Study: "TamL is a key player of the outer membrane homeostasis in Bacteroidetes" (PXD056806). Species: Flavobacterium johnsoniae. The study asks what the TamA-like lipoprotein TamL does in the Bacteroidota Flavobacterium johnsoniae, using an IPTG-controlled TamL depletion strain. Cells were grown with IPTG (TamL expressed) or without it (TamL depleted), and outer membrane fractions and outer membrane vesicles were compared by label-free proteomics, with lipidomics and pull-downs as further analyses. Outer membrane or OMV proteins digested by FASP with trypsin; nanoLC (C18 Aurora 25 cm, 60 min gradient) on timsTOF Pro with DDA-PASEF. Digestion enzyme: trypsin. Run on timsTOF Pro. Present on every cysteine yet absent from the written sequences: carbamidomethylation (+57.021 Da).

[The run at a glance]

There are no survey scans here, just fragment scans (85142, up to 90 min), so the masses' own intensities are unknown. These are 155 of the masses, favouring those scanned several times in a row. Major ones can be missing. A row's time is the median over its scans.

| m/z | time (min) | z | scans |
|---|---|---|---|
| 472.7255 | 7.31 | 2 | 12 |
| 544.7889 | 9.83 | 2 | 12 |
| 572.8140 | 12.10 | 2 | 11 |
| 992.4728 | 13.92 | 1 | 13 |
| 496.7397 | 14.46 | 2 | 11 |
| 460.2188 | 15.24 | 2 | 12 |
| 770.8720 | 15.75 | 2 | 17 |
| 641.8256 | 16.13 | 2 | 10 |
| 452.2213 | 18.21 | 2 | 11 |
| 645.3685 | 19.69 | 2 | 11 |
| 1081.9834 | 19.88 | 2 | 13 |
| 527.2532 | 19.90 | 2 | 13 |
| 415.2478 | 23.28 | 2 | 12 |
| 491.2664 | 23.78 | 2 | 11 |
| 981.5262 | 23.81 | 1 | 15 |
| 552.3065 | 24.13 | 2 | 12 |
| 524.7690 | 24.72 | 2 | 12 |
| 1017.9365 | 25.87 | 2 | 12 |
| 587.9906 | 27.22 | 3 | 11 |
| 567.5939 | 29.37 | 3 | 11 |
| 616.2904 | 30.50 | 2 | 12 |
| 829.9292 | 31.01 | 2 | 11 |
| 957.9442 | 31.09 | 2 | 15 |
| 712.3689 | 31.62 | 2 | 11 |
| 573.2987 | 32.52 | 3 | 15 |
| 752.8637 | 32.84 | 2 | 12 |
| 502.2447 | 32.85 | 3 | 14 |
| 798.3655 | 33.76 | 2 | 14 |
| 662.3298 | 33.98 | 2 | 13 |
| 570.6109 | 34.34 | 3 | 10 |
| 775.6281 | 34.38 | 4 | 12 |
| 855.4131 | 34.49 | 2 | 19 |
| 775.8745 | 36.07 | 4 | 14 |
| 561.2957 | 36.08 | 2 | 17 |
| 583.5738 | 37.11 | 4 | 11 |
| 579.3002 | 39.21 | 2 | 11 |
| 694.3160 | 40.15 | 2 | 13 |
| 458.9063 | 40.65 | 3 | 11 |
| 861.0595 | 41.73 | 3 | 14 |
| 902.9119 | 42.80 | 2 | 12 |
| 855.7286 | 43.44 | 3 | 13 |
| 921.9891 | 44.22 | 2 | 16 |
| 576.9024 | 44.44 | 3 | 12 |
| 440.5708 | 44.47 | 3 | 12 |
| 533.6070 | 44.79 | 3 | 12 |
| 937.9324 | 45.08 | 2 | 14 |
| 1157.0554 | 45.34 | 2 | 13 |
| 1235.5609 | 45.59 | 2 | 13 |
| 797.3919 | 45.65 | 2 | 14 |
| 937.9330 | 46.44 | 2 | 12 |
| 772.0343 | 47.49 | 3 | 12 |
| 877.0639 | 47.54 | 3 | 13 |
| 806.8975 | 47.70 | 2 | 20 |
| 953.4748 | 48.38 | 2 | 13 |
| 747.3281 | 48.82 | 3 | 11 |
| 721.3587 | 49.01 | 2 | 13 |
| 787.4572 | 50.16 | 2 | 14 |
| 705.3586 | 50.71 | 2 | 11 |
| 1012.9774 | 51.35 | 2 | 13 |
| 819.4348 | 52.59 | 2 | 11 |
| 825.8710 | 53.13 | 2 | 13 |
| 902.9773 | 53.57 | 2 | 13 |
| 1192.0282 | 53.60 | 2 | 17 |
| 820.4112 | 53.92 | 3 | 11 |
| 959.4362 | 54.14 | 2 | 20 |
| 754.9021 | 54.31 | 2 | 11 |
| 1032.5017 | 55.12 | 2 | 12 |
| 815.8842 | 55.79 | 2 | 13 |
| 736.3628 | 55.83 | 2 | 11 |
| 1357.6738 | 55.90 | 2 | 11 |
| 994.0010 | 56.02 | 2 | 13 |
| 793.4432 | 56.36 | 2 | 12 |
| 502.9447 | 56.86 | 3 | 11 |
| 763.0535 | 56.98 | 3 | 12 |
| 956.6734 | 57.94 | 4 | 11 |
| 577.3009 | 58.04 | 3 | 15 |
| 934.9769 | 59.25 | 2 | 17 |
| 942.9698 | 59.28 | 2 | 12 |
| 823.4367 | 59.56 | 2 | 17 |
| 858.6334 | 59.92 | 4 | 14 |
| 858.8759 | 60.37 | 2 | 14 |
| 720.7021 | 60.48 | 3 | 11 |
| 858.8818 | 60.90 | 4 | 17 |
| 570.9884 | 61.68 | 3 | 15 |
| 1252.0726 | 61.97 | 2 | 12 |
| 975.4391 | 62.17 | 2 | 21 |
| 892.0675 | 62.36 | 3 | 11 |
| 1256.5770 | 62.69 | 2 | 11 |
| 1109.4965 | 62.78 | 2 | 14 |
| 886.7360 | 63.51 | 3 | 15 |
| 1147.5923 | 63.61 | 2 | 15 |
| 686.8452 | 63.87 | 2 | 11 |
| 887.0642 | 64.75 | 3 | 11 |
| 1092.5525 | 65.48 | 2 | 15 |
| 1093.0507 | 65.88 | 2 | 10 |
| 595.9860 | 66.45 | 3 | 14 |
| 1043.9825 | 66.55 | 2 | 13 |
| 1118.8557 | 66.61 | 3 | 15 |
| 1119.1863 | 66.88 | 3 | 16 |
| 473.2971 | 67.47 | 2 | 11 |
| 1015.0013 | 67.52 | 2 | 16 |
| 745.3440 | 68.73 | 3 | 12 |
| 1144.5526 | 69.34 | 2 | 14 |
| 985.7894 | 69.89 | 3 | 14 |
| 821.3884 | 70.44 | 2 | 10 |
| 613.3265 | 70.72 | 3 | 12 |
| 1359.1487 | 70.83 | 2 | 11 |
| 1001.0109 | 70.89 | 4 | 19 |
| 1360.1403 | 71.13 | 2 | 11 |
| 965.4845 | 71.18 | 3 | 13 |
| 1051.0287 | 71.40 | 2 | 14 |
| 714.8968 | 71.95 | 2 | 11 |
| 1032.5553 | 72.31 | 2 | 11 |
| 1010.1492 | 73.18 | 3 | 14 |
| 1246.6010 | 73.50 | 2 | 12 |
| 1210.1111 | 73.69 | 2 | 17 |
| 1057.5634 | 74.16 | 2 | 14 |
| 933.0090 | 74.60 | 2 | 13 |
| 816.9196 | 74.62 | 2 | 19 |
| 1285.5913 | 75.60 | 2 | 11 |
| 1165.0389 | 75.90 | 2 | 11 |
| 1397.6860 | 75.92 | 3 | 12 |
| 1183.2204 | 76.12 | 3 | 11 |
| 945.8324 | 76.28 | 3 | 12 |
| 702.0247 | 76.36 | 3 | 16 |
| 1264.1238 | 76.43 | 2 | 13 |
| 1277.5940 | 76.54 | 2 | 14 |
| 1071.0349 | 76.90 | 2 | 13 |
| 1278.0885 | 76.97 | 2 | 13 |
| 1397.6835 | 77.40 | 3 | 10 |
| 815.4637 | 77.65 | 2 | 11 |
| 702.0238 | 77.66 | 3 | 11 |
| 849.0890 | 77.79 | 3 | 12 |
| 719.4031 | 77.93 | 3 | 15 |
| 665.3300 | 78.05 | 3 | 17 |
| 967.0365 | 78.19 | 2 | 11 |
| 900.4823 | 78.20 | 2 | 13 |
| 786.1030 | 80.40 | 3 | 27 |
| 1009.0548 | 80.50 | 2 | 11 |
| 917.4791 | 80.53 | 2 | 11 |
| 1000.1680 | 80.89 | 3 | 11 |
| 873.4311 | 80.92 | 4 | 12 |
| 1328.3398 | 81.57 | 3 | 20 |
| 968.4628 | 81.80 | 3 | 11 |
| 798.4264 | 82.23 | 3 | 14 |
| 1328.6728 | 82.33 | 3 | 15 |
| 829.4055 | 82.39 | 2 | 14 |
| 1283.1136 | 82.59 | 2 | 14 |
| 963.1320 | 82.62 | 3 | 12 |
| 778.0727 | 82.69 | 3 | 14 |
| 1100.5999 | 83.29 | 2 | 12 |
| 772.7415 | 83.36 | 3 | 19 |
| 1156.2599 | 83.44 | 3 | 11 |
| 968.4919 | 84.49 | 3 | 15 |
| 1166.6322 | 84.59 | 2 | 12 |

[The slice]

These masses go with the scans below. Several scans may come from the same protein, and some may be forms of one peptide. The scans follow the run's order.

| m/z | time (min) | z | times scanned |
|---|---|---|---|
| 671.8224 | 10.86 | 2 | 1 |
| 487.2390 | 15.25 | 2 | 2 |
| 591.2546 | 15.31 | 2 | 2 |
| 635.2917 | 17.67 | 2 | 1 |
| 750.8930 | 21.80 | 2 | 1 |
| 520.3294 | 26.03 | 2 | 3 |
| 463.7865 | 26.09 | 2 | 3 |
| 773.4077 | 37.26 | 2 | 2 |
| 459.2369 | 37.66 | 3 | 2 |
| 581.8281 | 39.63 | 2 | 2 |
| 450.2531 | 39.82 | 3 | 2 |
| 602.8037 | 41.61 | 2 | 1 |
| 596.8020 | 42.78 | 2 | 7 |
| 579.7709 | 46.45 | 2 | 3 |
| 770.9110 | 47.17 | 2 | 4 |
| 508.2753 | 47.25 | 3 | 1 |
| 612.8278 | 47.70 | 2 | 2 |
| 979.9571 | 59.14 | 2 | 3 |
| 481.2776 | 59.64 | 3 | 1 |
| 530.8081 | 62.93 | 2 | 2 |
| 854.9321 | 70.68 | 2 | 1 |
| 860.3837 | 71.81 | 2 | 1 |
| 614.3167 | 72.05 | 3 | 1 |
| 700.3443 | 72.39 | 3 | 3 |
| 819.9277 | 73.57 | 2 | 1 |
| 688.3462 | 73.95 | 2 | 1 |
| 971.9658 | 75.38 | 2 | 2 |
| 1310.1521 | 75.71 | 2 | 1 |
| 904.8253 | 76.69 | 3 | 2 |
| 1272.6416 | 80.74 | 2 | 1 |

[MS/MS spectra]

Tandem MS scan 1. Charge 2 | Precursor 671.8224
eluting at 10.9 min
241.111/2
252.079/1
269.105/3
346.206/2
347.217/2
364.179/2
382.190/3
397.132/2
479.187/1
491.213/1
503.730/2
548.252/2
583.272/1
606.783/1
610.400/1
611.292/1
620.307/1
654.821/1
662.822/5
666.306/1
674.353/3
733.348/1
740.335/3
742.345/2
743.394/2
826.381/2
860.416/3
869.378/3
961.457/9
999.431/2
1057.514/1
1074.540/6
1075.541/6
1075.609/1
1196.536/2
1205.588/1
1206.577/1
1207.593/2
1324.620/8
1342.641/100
Assigned peaks:
  346.21 y4
  860.42 y8
  961.46 y9 +T
  1074.54 y10 +L
  1205.59 y11 +M
  269.11 b2 +HM
  382.19 b3 +L
  611.29 b5 +TQ
  740.34 b6 +E
  869.38 b7 +E
  1196.54 b11
  1057.51 y10-NH3
  364.18 b3-H2O
  241.11 a2
  662.82 precursor-H2O 2+
  1342.64 precursor
  1075.54 y10 M+1
Peptide matches:
1) HMLTQEEQAGAK (0.99)
From: Zinc metallopeptidase (SAMN05444388_11180, A0A1M7EYP1)

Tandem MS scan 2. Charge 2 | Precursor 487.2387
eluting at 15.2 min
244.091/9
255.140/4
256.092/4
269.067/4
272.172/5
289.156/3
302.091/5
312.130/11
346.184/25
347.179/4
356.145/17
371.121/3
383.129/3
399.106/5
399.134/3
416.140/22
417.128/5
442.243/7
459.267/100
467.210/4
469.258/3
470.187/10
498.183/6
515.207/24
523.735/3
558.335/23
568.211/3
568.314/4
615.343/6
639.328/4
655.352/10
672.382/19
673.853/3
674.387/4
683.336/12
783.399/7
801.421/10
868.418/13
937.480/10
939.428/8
Assigned peaks:
  289.16 y2 +NR
  346.18 y3 +G
  459.27 y4 +I
  558.34 y5 +V
  672.38 y6 +N
  801.42 y7 +E
  416.14 b4
  515.21 b5 +V
  442.24 y4-NH3
  655.35 y6-NH3
  783.40 y7-H2O
  498.18 b5-NH3
  244.09 internal EN
Peptide matches:
1) DGENVIGNR (0.99)
From: Protein RecA (recA, A5FLA2)

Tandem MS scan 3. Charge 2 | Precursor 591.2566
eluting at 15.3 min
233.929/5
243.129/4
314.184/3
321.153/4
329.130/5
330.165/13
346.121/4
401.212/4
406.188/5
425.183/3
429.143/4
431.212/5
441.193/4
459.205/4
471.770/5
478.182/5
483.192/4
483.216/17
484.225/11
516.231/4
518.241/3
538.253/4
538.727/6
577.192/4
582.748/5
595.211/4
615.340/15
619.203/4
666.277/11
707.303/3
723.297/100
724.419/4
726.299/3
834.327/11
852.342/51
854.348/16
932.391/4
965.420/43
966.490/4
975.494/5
Assigned peaks:
  406.19 y4
  666.28 y6 +EM
  723.30 y7 +G
  852.34 y8 +E
  965.42 y9 +I
  483.22 y9 2+
  330.17 b3 +SEI
  459.21 b4 +E
  516.23 b5 +G
  834.33 y8-H2O
  538.73 y10-H2O 2+
  441.19 b4-H2O
  431.21 a4
  582.75 precursor-NH3 2+
Peptide matches:
1) SEIEGEMGDSK (0.99)
From: Protein RecA (recA, A5FLA2)

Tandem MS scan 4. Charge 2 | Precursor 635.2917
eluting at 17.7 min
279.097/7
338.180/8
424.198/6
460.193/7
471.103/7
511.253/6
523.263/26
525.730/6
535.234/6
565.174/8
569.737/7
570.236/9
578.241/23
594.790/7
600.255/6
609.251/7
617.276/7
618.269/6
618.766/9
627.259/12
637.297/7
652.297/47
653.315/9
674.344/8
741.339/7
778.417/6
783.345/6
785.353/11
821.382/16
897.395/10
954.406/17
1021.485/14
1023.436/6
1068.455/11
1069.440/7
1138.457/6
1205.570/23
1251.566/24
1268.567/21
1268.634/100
Assigned peaks:
  674.34 y6
  821.38 y7 +M[+15.9949]
  1021.49 y9 +TV
  511.25 y9 2+
  578.24 b5-H2O
Peptide matches:
1) TM[+15.9949]TVM[+15.9949]LGENNK (0.90)
From: Biopolymer transporter ExbD (Fjoh_0491, A5FMP2)

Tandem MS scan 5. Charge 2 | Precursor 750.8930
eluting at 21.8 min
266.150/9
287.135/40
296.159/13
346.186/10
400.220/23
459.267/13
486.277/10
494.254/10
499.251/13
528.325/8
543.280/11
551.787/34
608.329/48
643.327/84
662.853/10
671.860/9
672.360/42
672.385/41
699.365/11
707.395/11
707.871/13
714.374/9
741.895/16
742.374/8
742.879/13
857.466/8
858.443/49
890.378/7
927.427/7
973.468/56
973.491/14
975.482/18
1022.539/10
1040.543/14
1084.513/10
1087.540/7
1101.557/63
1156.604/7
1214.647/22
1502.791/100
Relative to scan 2, this peptide measures about 527.31 Da heavier. The peaks in common include that scan's y3, y4 and y6.
Assigned peaks:
  346.19 y3 +GNR
  459.27 y4 +I
  672.39 y6 +NV
  858.44 y8 +GE
  973.47 y9 +D
  1101.56 y10 +K
  1214.65 y11 +I
  671.86 y12 2+ +Q
  287.14 b3 +SAQ
  400.22 b4 +I
  662.85 y12-H2O 2+
  741.90 precursor-H2O 2+
  742.37 precursor-NH3 2+
  742.88 precursor-NH3 2+ M+1
Peptide matches:
1) SAQIKDGENVIGNR (0.99)
From: Protein RecA (recA, A5FLA2)

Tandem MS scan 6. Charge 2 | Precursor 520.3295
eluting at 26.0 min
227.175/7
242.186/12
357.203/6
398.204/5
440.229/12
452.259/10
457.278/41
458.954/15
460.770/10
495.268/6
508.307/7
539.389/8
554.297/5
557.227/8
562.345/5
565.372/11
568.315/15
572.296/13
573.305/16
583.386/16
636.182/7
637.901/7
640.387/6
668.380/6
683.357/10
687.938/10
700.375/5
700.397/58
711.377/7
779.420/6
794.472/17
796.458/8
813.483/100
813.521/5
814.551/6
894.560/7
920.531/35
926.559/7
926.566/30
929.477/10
Assigned peaks:
  457.28 y4
  572.30 y5 +D
  700.40 y6 +K
  813.48 y7 +L
  926.57 y8 +I
  227.18 b2 +II
  583.39 b5 +LKD
  794.47 b7 +PN
  554.30 y5-H2O
  796.46 y7-NH3
  565.37 b5-H2O
  242.19 internal LK
Peptide matches:
1) IILKDPNVK (0.99)
From: Succinate--CoA ligase [ADP-forming] subunit beta (sucC, A5FHX8)

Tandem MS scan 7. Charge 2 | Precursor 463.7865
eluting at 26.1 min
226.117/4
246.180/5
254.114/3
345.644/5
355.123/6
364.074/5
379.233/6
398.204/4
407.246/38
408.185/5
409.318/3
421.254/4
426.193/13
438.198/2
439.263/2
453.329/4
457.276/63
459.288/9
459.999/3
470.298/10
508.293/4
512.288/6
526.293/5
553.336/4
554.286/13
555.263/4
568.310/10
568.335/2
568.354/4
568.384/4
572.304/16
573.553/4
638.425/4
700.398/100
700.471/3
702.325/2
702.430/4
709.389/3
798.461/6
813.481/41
Compared with scan 6, the neutral mass is about 113.09 Da lighter. Shared peaks include that scan's y4, y5, y6 and y7. Moved by the same mass: scan 6's b5 to 470.30 (b4 here).
Assigned peaks:
  246.18 y2 +VK
  457.28 y4 +PN
  572.30 y5 +D
  700.40 y6 +K
  813.48 y7 +L
  407.25 y7 2+
  470.30 b4
  439.26 y4-H2O
  554.29 y5-H2O
Peptide matches:
1) ILKDPNVK (0.99)
From: Succinate--CoA ligase [ADP-forming] subunit beta (sucC, A5FHX8)

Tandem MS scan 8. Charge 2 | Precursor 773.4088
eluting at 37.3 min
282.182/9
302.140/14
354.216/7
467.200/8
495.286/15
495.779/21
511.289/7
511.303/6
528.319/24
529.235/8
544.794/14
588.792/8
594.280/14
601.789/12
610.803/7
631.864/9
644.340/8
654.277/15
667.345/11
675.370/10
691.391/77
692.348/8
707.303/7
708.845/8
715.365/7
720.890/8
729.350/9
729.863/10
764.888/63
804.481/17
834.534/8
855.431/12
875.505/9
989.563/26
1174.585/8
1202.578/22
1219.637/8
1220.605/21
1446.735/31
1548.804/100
Assigned peaks:
  528.32 y4
  691.39 y5 +Y
  804.48 y6 +L
  875.51 y7 +A
  989.56 y8 +N
  495.29 y8 2+
  1446.74 y12
  855.43 b8
  1174.59 b10 +YR
  354.22 y3-H2O
  511.30 y4-NH3
  1202.58 y10-NH3
  601.79 y10-NH3 2+
  715.37 y12-NH3 2+
  654.28 b6-NH3
  764.89 precursor-NH3 2+
Peptide matches:
1) VNIDDNALYRQPK (0.99)
From: Succinate--CoA ligase [ADP-forming] subunit beta (sucC, A5FHX8)

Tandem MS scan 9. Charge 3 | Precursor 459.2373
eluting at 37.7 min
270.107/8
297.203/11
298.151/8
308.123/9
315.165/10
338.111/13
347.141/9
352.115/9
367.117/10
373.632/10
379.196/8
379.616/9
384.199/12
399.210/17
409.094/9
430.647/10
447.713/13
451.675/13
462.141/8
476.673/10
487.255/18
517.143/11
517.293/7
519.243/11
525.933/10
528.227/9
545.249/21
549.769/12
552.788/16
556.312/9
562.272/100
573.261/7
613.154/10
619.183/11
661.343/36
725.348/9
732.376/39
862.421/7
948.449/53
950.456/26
Assigned peaks:
  399.21 y3 +SHR
  562.27 y4 +Y
  661.34 y5 +V
  732.38 y6 +A
  948.45 y8 +SE
  315.17 b3 +TVN
  545.25 y4-NH3
Peptide matches:
1) TVNLSEAVYSHR (0.99)
From: Zinc metallopeptidase (SAMN05444388_11180, A0A1M7EYP1)

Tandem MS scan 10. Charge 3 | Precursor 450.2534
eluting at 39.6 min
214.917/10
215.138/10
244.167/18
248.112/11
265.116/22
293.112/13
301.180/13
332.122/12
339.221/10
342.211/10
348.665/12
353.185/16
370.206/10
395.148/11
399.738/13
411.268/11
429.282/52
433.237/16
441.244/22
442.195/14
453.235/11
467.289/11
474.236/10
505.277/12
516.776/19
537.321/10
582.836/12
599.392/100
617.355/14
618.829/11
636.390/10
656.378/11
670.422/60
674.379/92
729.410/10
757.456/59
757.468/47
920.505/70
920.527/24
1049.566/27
Assigned peaks:
  244.17 y2 +PK
  429.28 y4 +GK
  599.39 y6 +GL
  670.42 y7 +A
  757.46 y8 +S
  920.53 y9 +Y
  1049.57 y10 +E
  516.78 y10-NH3 2+
Peptide matches:
1) SVLEYSAGLGKPK (0.99)
From: Biopolymer transporter ExbD (Fjoh_0491, A5FMP2)

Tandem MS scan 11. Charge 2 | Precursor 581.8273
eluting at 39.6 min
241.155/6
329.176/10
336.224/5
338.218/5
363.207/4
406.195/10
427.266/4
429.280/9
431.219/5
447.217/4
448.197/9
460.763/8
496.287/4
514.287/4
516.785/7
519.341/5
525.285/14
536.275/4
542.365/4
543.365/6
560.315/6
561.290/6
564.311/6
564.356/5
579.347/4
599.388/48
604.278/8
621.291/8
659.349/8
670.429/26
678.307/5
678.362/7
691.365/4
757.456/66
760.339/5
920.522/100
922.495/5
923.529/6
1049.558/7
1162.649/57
Against scan 10, this peptide measures about 186.10 Da lighter. Shared peaks include that scan's y4, y6, y7, y8, y9 and y10.
Assigned peaks:
  429.28 y4
  542.37 y5 +L
  599.39 y6 +G
  670.43 y7 +A
  757.46 y8 +S
  920.52 y9 +Y
  460.76 y9 2+
  1049.56 y10 +E
  525.29 y10 2+
  406.20 b3 +LEY
  621.29 b6 +SAG
  1162.65 precursor
Peptide matches:
1) LEYSAGLGKPK (0.99)
From: Biopolymer transporter ExbD (Fjoh_0491, A5FMP2)

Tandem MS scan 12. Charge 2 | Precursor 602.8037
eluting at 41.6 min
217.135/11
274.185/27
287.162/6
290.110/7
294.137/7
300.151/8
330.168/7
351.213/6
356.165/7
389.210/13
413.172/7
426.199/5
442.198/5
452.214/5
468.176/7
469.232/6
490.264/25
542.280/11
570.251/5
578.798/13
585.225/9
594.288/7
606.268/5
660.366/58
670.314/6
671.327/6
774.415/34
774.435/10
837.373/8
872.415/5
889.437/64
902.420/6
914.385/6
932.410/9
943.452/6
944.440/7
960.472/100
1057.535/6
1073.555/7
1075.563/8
Assigned peaks:
  274.19 y2 +VR
  389.21 y3 +D
  490.26 y4 +T
  660.37 y6 +GI
  774.42 y7 +N
  889.44 y8 +D
  960.47 y9 +A
  1073.56 y10 +L
  872.42 y8-NH3
  943.45 y9-NH3
  585.23 b6-NH3
  914.39 b9-NH3
  217.14 a2
  594.29 precursor-NH3 2+
  330.17 internal ITD
Peptide matches:
1) MLADNGITDVR (0.99)
From: Zinc metallopeptidase (SAMN05444388_11180, A0A1M7EYP1)

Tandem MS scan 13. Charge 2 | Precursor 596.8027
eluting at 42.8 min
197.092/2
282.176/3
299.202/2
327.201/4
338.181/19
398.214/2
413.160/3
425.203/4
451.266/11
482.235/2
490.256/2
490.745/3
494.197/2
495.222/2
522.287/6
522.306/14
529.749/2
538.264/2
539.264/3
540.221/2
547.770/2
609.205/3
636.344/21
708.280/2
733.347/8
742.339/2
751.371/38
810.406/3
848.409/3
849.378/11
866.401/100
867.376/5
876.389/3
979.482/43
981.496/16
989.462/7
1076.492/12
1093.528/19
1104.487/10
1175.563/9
Compared with scan 8, this peptide measures about 353.21 Da lighter. Moved by the same mass: that scan's y5 to 338.18 (y2 here), y6 to 451.27 (y3 here), y7 to 522.31 (y4 here), y8 to 636.34 (y5 here), y12 to 1093.53 (y9 here).
Assigned peaks:
  338.18 y2 +YR
  451.27 y3 +L
  522.31 y4 +A
  636.34 y5 +N
  751.37 y6 +D
  866.40 y7 +D
  979.48 y8 +I
  490.26 y8 2+
  1093.53 y9 +N
  327.20 b3 +VNI
  742.34 b7
  849.38 y7-NH3
  1076.49 y9-NH3
  538.26 y9-H2O 2+
  197.09 b2-NH3
  425.20 b4-NH3
  540.22 b5-NH3
  299.20 a3
Peptide matches:
1) VNIDDNALYR (0.99)
From: Succinate--CoA ligase [ADP-forming] subunit beta (sucC, A5FHX8)

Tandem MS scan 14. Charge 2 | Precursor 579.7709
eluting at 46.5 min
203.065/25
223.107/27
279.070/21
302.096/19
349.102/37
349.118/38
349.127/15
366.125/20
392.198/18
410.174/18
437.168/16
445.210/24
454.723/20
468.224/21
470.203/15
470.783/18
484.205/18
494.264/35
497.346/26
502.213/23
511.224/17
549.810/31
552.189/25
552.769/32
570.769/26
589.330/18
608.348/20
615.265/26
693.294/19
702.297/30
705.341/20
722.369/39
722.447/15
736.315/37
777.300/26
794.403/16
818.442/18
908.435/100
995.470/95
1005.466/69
Assigned peaks:
  494.26 y4
  722.37 y6 +DL
  908.44 y8 +DA
  454.72 y8 2+
  995.47 y9 +S
  366.13 b3 +YSD
  437.17 b4 +A
  552.19 b5 +D
  736.32 b7 +LA
  589.33 y5-H2O
  705.34 y6-NH3
  223.11 a2
  570.77 precursor-H2O 2+
  203.07 internal SD
  302.10 internal DAD
Peptide matches:
1) YSDADLAEFK (0.99)
From: Transcriptional regulator, TraR/DksA family (SAMN05444388_109111, A0A1M5S3S5)

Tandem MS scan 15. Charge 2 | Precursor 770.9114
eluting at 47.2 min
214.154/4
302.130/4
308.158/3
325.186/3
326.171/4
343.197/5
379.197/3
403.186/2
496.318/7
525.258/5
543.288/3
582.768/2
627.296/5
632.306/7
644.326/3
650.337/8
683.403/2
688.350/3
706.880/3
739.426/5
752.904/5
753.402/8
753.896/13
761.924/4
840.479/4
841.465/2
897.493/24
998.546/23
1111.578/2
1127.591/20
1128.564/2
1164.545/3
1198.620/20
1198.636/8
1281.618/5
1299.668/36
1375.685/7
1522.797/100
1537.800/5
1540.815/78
Assigned peaks:
  496.32 y4
  739.43 y6 +GW
  840.48 y7 +T
  897.49 y8 +G
  998.55 y9 +T
  1127.59 y10 +E
  1198.62 y11 +A
  1299.67 y12 +T
  650.34 y12 2+
  706.88 y13 2+ +L
  343.20 b3 +QLT
  644.33 b6 +AET
  1281.62 b12
  325.19 b3-H2O
  326.17 b3-NH3
  525.26 b5-H2O
  627.30 b6-NH3
  1164.55 b11-H2O
  582.77 b11-H2O 2+
  632.31 b12-H2O 2+
  214.15 a2
  1540.82 precursor
Peptide matches:
1) QLTAETGTGWHVIK (0.99)
From: Succinate--CoA ligase [ADP-forming] subunit beta (sucC, A5FHX8)

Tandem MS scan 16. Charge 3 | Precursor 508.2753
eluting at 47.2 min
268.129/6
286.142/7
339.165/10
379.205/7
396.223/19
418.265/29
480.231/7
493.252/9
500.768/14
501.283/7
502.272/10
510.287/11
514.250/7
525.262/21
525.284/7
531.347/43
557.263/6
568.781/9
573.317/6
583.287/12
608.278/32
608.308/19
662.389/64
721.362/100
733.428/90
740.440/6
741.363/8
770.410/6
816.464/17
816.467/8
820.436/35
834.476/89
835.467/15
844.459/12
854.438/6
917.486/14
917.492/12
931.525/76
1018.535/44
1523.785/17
Assigned peaks: -
Peptide matches: unknown

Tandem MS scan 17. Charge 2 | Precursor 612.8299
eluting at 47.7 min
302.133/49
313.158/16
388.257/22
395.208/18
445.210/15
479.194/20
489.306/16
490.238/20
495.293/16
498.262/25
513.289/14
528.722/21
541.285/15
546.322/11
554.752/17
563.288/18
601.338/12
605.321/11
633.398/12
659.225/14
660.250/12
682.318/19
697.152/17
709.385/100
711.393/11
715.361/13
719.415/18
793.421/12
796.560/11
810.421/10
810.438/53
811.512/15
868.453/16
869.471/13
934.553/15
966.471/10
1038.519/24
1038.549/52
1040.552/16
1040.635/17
Assigned peaks:
  388.26 y3 +QLK
  489.31 y4 +T
  546.32 y5 +G
  709.39 y6 +Y
  810.44 y7 +T
  1038.55 y9 +DL
  302.13 b3 +SVD
  793.42 y7-NH3
  498.26 b5-H2O
Peptide matches:
1) SVDLTYGTQLK (0.99)
From: Carboxyl-terminal processing peptidase-3 (Fjoh_0972, A5FLB4)

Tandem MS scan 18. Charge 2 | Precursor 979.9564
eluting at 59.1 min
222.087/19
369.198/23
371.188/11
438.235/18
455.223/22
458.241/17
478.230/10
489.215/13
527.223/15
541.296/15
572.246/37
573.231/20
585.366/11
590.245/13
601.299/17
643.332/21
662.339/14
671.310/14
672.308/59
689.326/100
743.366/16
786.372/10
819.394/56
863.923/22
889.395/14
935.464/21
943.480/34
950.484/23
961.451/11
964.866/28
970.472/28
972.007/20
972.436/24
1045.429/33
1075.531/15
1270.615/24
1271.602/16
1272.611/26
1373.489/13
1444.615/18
Assigned peaks:
  438.24 y3 +YQK
  601.30 y4 +Y
  743.37 y6 +AA
  1270.62 y11
  819.39 y15 2+
  590.25 b6
  689.33 b7 +V
  786.37 b8 +P
  572.25 b6-H2O
  573.23 b6-NH3
  671.31 b7-H2O
  672.31 b7-NH3
Peptide matches:
1) SFSPNGVPTDDVAAYYQK (0.90)
From: 2,4-dienoyl-CoA reductase (SAMN05444388_104200, A0A1M5MJV0)

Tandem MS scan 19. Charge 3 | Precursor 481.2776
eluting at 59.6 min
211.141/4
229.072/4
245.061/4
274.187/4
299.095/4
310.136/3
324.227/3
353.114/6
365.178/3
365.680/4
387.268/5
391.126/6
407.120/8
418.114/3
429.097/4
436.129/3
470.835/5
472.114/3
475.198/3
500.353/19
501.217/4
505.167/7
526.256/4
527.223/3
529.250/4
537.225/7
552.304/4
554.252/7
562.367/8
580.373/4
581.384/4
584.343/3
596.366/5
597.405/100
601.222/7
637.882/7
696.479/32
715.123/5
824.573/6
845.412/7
Assigned peaks:
  274.19 y2 +VR
  387.27 y3 +I
  500.35 y4 +I
  597.41 y5 +P
  696.48 y6 +V
  824.57 y7 +K
  562.37 y10 2+ +DAI
  505.17 b5
  845.41 b8 +IKV
  580.37 y5-NH3
  245.06 b2-NH3
  554.25 b6-CH4SO
  601.22 b6-NH3
  211.14 internal PI
  324.23 internal PII
  391.13 internal M[+15.9949]GDA
Peptide matches:
1) NM[+15.9949]GDAIKVPIIVR (0.99)
From: Succinate--CoA ligase [ADP-forming] subunit beta (sucC, A5FHX8)

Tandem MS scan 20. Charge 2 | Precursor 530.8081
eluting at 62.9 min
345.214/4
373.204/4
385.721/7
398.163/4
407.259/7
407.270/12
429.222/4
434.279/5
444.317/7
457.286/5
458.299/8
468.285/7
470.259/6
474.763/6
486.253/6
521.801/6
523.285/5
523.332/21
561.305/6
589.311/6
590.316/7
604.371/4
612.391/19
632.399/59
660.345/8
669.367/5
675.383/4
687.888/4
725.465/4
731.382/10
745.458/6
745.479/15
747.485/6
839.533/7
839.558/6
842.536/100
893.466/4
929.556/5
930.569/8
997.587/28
Assigned peaks:
  444.32 y4
  632.40 y6 +TS
  745.48 y7 +I
  842.54 y8 +P
  929.56 y9 +S
  429.22 b4
  521.80 precursor-H2O 2+
  470.26 internal PITSA
Peptide matches:
1) MSPITSALLK (0.99)
From: Carboxyl-terminal processing peptidase-3 (Fjoh_0972, A5FLB4)

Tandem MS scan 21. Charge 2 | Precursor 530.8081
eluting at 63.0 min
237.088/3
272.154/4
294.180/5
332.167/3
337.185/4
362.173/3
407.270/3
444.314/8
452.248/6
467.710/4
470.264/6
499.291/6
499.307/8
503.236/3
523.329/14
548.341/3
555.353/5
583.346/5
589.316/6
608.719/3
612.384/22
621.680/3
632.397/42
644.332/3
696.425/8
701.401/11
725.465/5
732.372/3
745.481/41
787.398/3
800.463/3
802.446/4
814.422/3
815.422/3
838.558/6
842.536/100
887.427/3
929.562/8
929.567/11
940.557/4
The same precursor as scan 20 and at about the same time. Recurring here: scan 20's y4, y6, y7, y8 and y9.
Assigned peaks:
  444.31 y4
  632.40 y6 +TS
  745.48 y7 +I
  842.54 y8 +P
  929.57 y9 +S
  470.26 internal PITSA
  583.35 internal PITSAL
Peptide matches:
1) MSPITSALLK (0.99)
From: Carboxyl-terminal processing peptidase-3 (Fjoh_0972, A5FLB4)

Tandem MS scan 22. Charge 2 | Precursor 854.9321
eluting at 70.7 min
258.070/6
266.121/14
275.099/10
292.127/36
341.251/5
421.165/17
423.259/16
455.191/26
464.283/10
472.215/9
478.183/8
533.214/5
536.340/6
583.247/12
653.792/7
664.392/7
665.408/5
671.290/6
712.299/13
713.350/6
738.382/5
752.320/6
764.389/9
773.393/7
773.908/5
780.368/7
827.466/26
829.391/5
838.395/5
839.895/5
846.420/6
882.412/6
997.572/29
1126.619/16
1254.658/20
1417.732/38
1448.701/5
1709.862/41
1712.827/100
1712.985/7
Assigned peaks:
  423.26 y3 +YIK
  536.34 y4 +L
  664.39 y5 +Q
  827.47 y6 +Y
  997.57 y8 +GL
  1126.62 y9 +E
  1254.66 y10 +Q
  1417.73 y11 +Y
  773.39 y12 2+ +Q
  292.13 b2 +YQ
  455.19 b3 +Y
  583.25 b4 +Q
  712.30 b5 +E
  882.41 b7 +GL
  764.39 y12-H2O 2+
  275.10 b2-NH3
  846.42 precursor-NH3 2+
Peptide matches:
1) YQYQEGLYQLYIK (0.99)
From: Carboxyl-terminal processing peptidase-3 (Fjoh_0972, A5FLB4)

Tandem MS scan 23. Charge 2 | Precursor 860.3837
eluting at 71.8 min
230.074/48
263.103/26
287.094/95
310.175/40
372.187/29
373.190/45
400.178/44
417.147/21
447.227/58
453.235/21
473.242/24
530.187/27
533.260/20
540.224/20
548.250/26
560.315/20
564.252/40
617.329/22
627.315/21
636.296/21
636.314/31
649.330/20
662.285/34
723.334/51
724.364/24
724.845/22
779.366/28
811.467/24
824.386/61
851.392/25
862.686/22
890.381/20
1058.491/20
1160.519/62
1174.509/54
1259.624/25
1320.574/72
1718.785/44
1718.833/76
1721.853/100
Assigned peaks:
  310.18 y2 +YK
  473.24 y3 +Y
  636.30 y4 +Y
  723.33 y5 +S
  824.39 y6 +T
  1058.49 y8 +YA
  1320.57 y10 +FD
  230.07 b2 +ND
  287.09 b3 +G
  400.18 b4 +I
  662.29 b6 +FD
  372.19 a4
  851.39 precursor-H2O 2+
Peptide matches:
1) NDGIFDYATSYYYK (0.99)
From: Carboxyl-terminal processing peptidase-3 (Fjoh_0972, A5FLB4)

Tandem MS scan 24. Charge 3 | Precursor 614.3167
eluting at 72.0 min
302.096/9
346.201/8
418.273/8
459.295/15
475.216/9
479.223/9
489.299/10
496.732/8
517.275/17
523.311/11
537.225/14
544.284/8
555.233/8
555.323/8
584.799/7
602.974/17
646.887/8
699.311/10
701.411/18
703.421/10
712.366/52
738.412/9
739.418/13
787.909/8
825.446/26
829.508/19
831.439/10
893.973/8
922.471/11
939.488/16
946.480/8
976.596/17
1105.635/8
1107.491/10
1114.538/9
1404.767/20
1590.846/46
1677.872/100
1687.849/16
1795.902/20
Relative to scan 14, the neutral mass is about 682.40 Da heavier. Moved by the same mass: scan 14's y6 to 1404.77 (y12 here), y8 to 1590.85 (y14 here), y9 to 1677.87 (y15 here).
Assigned peaks:
  459.30 y4
  701.41 y6 +EI
  829.51 y7 +K
  976.60 y8 +F
  1105.64 y9 +E
  1404.77 y12 +DLA
  738.41 y13 2+ +A
  1590.85 y14 +D
  1677.87 y15 +S
Peptide matches:
1) YSDADLAEFKEIIQAK (0.99)
From: Transcriptional regulator, TraR/DksA family (SAMN05444388_109111, A0A1M5S3S5)

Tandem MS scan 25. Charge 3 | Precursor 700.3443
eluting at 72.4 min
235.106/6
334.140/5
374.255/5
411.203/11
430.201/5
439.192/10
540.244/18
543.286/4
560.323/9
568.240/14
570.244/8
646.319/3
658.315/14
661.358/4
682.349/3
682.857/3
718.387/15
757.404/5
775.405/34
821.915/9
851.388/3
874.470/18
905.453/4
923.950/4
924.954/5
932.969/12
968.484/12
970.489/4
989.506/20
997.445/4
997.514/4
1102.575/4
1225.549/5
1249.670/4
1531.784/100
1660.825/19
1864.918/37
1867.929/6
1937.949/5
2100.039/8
Assigned peaks:
  374.26 y3 +AKR
  560.32 y5 +AD
  661.36 y6 +T
  718.39 y7 +G
  775.41 y8 +G
  874.47 y9 +V
  989.51 y10 +D
  1102.58 y11 +L
  1249.67 y12 +F
  682.35 y13 2+ +N
  1531.78 y15 +PA
  1660.83 y16 +E
  1864.92 y18 +GF
  932.97 y18 2+
  968.48 y19 2+ +A
  235.11 b2 +YA
  439.19 b4 +GF
  568.24 b5 +E
  997.45 b9
  1225.55 b11 +LD
  543.29 y5-NH3
  757.40 y8-H2O
  821.92 y16-H2O 2+
  923.95 y18-H2O 2+
  411.20 a4
  540.24 a5
  334.14 internal GFE
  658.32 internal PANFLD
Peptide matches:
1) YAGFEPANFLDVGGTADAKR (0.99)
From: Succinate--CoA ligase [ADP-forming] subunit beta (sucC, A5FHX8)

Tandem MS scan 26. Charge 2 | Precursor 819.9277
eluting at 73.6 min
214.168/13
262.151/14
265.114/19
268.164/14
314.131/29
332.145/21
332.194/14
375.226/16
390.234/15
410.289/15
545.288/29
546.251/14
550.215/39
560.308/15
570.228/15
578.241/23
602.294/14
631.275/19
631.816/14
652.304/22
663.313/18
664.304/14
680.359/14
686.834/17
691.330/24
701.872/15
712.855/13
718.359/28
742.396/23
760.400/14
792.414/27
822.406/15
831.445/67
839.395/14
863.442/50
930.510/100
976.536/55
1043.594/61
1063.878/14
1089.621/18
Assigned peaks:
  375.23 y3 +DIK
  718.36 y6 +DEV
  831.45 y7 +L
  930.51 y8 +V
  1043.59 y9 +L
  265.11 b2 +TY
  760.40 y13-H2O 2+
  578.24 b5-H2O
  691.33 b6-H2O
  314.13 internal TTE-H2O
  332.15 internal TTE
Peptide matches:
1) TYTTELVLDEVDIK (0.90)
From: Carboxyl-terminal processing peptidase-3 (Fjoh_0972, A5FLB4)

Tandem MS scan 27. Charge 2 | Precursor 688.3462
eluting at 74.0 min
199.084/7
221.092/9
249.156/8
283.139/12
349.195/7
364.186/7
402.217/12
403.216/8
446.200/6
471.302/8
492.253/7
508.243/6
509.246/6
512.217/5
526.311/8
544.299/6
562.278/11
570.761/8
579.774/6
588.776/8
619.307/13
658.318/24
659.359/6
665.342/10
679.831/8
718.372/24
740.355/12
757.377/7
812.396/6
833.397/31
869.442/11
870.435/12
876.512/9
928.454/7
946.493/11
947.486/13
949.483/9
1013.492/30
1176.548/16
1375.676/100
Assigned peaks:
  562.28 y6
  619.31 y7 +G
  718.37 y8 +V
  833.40 y9 +D
  946.49 y10 +L
  283.14 b3 +PAN
  658.32 b6 +FLD
  757.38 b7 +V
  740.36 b7-NH3
  679.83 precursor-NH3 2+
  1375.68 precursor
Peptide matches:
1) PANFLDVGGTADAK (0.90)
From: Succinate--CoA ligase [ADP-forming] subunit beta (sucC, A5FHX8)

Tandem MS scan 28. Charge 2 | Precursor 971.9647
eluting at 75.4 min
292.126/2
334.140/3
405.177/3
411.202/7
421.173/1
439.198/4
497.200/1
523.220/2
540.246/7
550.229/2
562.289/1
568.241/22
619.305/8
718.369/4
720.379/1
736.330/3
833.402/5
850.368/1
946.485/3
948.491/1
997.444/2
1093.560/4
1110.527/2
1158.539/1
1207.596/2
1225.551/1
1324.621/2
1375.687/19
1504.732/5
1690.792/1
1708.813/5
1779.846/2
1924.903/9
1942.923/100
Against scan 25, this peptide measures about 156.10 Da lighter. Recurring here: scan 25's b4, b5, b9 and b11. Moved by the same mass: scan 25's y7 to 562.29 (y6 here), y8 to 619.31 (y7 here), y9 to 718.37 (y8 here), y10 to 833.40 (y9 here), y11 to 946.49 (y10 here).
Assigned peaks:
  562.29 y6
  619.31 y7 +G
  718.37 y8 +V
  833.40 y9 +D
  946.49 y10 +L
  1093.56 y11 +F
  1207.60 y12 +N
  1375.69 y14 +PA
  1504.73 y15 +E
  1708.81 y17 +GF
  1779.85 y18 +A
  292.13 b3 +YAG
  439.20 b4 +F
  568.24 b5 +E
  736.33 b7 +PA
  850.37 b8 +N
  997.44 b9 +F
  1110.53 b10 +L
  1225.55 b11 +D
  1324.62 b12 +V
  550.23 b5-H2O
  411.20 a4
  540.25 a5
  1942.92 precursor
  334.14 internal GFE
  405.18 internal AGFE
Peptide matches:
1) YAGFEPANFLDVGGTADAK (0.99)
From: Succinate--CoA ligase [ADP-forming] subunit beta (sucC, A5FHX8)

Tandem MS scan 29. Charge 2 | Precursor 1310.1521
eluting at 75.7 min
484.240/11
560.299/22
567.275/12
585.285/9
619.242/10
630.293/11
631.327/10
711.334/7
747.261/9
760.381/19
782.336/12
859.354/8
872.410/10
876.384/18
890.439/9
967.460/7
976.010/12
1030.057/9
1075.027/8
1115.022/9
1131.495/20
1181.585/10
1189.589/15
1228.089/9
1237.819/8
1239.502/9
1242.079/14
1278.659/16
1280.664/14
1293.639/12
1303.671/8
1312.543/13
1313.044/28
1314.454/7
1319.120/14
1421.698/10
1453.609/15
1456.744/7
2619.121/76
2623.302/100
Assigned peaks:
  560.30 y5
  760.38 y7 +EA
  1075.03 y20 2+
  585.29 b5
  876.38 b8 +SGM[+15.9949]
  1456.74 b14
  567.28 b5-H2O
  711.33 b7-H2O
  859.35 b8-NH3
  1181.59 b11-H2O
Peptide matches:
1) ELIDNSGM[+15.9949]PILSAVQFQEAADQVK (0.90)
From: Succinate--CoA ligase [ADP-forming] subunit beta (sucC, A5FHX8)

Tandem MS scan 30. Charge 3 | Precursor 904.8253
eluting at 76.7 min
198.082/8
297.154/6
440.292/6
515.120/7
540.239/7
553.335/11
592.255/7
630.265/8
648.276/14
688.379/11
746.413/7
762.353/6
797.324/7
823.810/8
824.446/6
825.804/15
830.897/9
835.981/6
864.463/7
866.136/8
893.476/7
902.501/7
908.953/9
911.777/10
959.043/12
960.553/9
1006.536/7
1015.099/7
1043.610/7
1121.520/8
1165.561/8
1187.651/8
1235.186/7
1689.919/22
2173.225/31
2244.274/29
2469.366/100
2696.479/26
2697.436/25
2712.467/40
Assigned peaks:
  1689.92 y16
  1015.10 y19 2+ +ILI
  1043.61 y20 2+ +G
  2173.23 y21 +S
  2244.27 y22 +A
  2469.37 y24 +PQ
  1235.19 y24 2+
  540.24 b5
  688.38 y13-NH3 2+
  893.48 y17-NH3 2+
  1006.54 b10-NH3
  2712.47 precursor
  297.15 internal PQA
Peptide matches:
1) ENPQASGILISIPSKPADPIGAFVYK (0.60)
From: Uncharacterized iron-regulated membrane protein (SAMN05444388_10723, A0A1M5QHB0), if the peptide is right

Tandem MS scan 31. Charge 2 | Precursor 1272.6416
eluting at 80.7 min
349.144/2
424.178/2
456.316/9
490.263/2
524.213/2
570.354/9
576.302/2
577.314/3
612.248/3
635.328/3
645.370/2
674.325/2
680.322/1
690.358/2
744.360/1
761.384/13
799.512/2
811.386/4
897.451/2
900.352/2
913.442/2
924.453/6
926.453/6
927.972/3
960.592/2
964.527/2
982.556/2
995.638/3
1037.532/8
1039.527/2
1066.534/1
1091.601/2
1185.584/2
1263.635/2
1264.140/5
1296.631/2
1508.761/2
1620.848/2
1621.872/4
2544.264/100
Assigned peaks:
  456.32 y4
  570.35 y5 +N
  1620.85 y15
  927.97 y17 2+ +AY
  1066.53 y19 2+ +YN
  576.30 b5
  690.36 b6 +N
  761.38 b7 +A
  924.45 b8 +Y
  1037.53 b9 +I
  1296.63 b12 +GSD
  744.36 b7-NH3
  1263.64 precursor-H2O 2+
  1264.14 precursor-NH3 2+
  2544.26 precursor
Peptide matches:
1) IDALYNAYIGSDASMFEINPVLK (0.90)
From: Succinate--CoA ligase [ADP-forming] subunit beta (sucC, A5FHX8)

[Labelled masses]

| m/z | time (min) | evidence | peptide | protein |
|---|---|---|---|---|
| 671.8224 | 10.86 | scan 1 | HMLTQEEQAGAK | Zinc metallopeptidase (A0A1M7EYP1) |
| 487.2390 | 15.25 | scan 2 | DGENVIGNR | recA |
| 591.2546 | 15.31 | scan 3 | SEIEGEMGDSK | recA |
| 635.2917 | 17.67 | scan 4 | TM[+15.9949]TVM[+15.9949]LGENNK | Biopolymer transporter ExbD (A5FMP2) |
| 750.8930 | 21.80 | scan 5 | SAQIKDGENVIGNR | recA |
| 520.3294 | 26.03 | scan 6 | IILKDPNVK | sucC |
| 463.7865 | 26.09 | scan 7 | ILKDPNVK | sucC |
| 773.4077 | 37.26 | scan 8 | VNIDDNALYRQPK | sucC |
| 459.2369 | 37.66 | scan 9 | TVNLSEAVYSHR | Zinc metallopeptidase (A0A1M7EYP1) |
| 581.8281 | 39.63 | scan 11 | LEYSAGLGKPK | Biopolymer transporter ExbD (A5FMP2) |
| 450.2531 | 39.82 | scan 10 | SVLEYSAGLGKPK | Biopolymer transporter ExbD (A5FMP2) |
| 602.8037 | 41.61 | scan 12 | MLADNGITDVR | Zinc metallopeptidase (A0A1M7EYP1) |
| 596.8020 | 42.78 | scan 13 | VNIDDNALYR | sucC |
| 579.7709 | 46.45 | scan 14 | YSDADLAEFK | Transcriptional regulator, TraR/DksA family (A0A1M5S3S5) |
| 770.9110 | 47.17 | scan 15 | QLTAETGTGWHVIK | sucC |
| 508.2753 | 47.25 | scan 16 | unassigned | - |
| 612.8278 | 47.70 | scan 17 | SVDLTYGTQLK | Carboxyl-terminal processing peptidase-3 (A5FLB4) |
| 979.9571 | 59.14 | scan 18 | SFSPNGVPTDDVAAYYQK | 2,4-dienoyl-CoA reductase (A0A1M5MJV0) |
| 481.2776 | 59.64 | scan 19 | NM[+15.9949]GDAIKVPIIVR | sucC |
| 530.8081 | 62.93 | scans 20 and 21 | MSPITSALLK | Carboxyl-terminal processing peptidase-3 (A5FLB4) |
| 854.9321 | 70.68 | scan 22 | YQYQEGLYQLYIK | Carboxyl-terminal processing peptidase-3 (A5FLB4) |
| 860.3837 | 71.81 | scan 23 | NDGIFDYATSYYYK | Carboxyl-terminal processing peptidase-3 (A5FLB4) |
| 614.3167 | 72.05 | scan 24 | YSDADLAEFKEIIQAK | Transcriptional regulator, TraR/DksA family (A0A1M5S3S5) |
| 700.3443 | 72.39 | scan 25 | YAGFEPANFLDVGGTADAKR | sucC |
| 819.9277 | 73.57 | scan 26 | TYTTELVLDEVDIK | Carboxyl-terminal processing peptidase-3 (A5FLB4) |
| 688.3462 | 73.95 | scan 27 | PANFLDVGGTADAK | sucC |
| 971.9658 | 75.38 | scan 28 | YAGFEPANFLDVGGTADAK | sucC |
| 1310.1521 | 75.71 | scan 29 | ELIDNSGM[+15.9949]PILSAVQFQEAADQVK | sucC |
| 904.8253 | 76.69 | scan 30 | ENPQASGILISIPSKPADPIGAFVYK (uncertain) | Uncharacterized iron-regulated membrane protein (A0A1M5QHB0), if the peptide is right |
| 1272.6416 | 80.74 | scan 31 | IDALYNAYIGSDASMFEINPVLK | sucC |

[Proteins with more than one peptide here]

- Scans 1, 9 and 12: 3 peptides of Zinc metallopeptidase (SAMN05444388_11180, A0A1M7EYP1). These scans cover residues 48-58, 76-87 and 183-194 of its 227 residues.
- Scans 2, 3 and 5: 3 peptides of Protein RecA (recA, A5FLA2). These scans cover residues 155-165 and 230-243 of its 335 residues.
- Scans 4, 10 and 11: 3 peptides of Biopolymer transporter ExbD (Fjoh_0491, A5FMP2). These scans cover residues 77-87 and 122-134 of its 184 residues.
- Scans 6, 7, 8, 13, 15, 19, 25, 27, 28, 29 and 31: 11 peptides of Succinate--CoA ligase [ADP-forming] subunit beta (sucC, A5FHX8). These scans cover residues 37-50, 190-212, 225-237, 287-306, 313-321, 347-359 and 370-393 of its 397 residues.
- Scans 14 and 24: 2 peptides of Transcriptional regulator, TraR/DksA family (SAMN05444388_109111, A0A1M5S3S5). These scans cover residues 8-23 of its 126 residues.
- Scans 17, 20, 21, 22, 23 and 26: 5 peptides of Carboxyl-terminal processing peptidase-3 (Fjoh_0972, A5FLB4). These scans cover residues 167-180, 320-330, 394-417 and 509-521 of its 545 residues.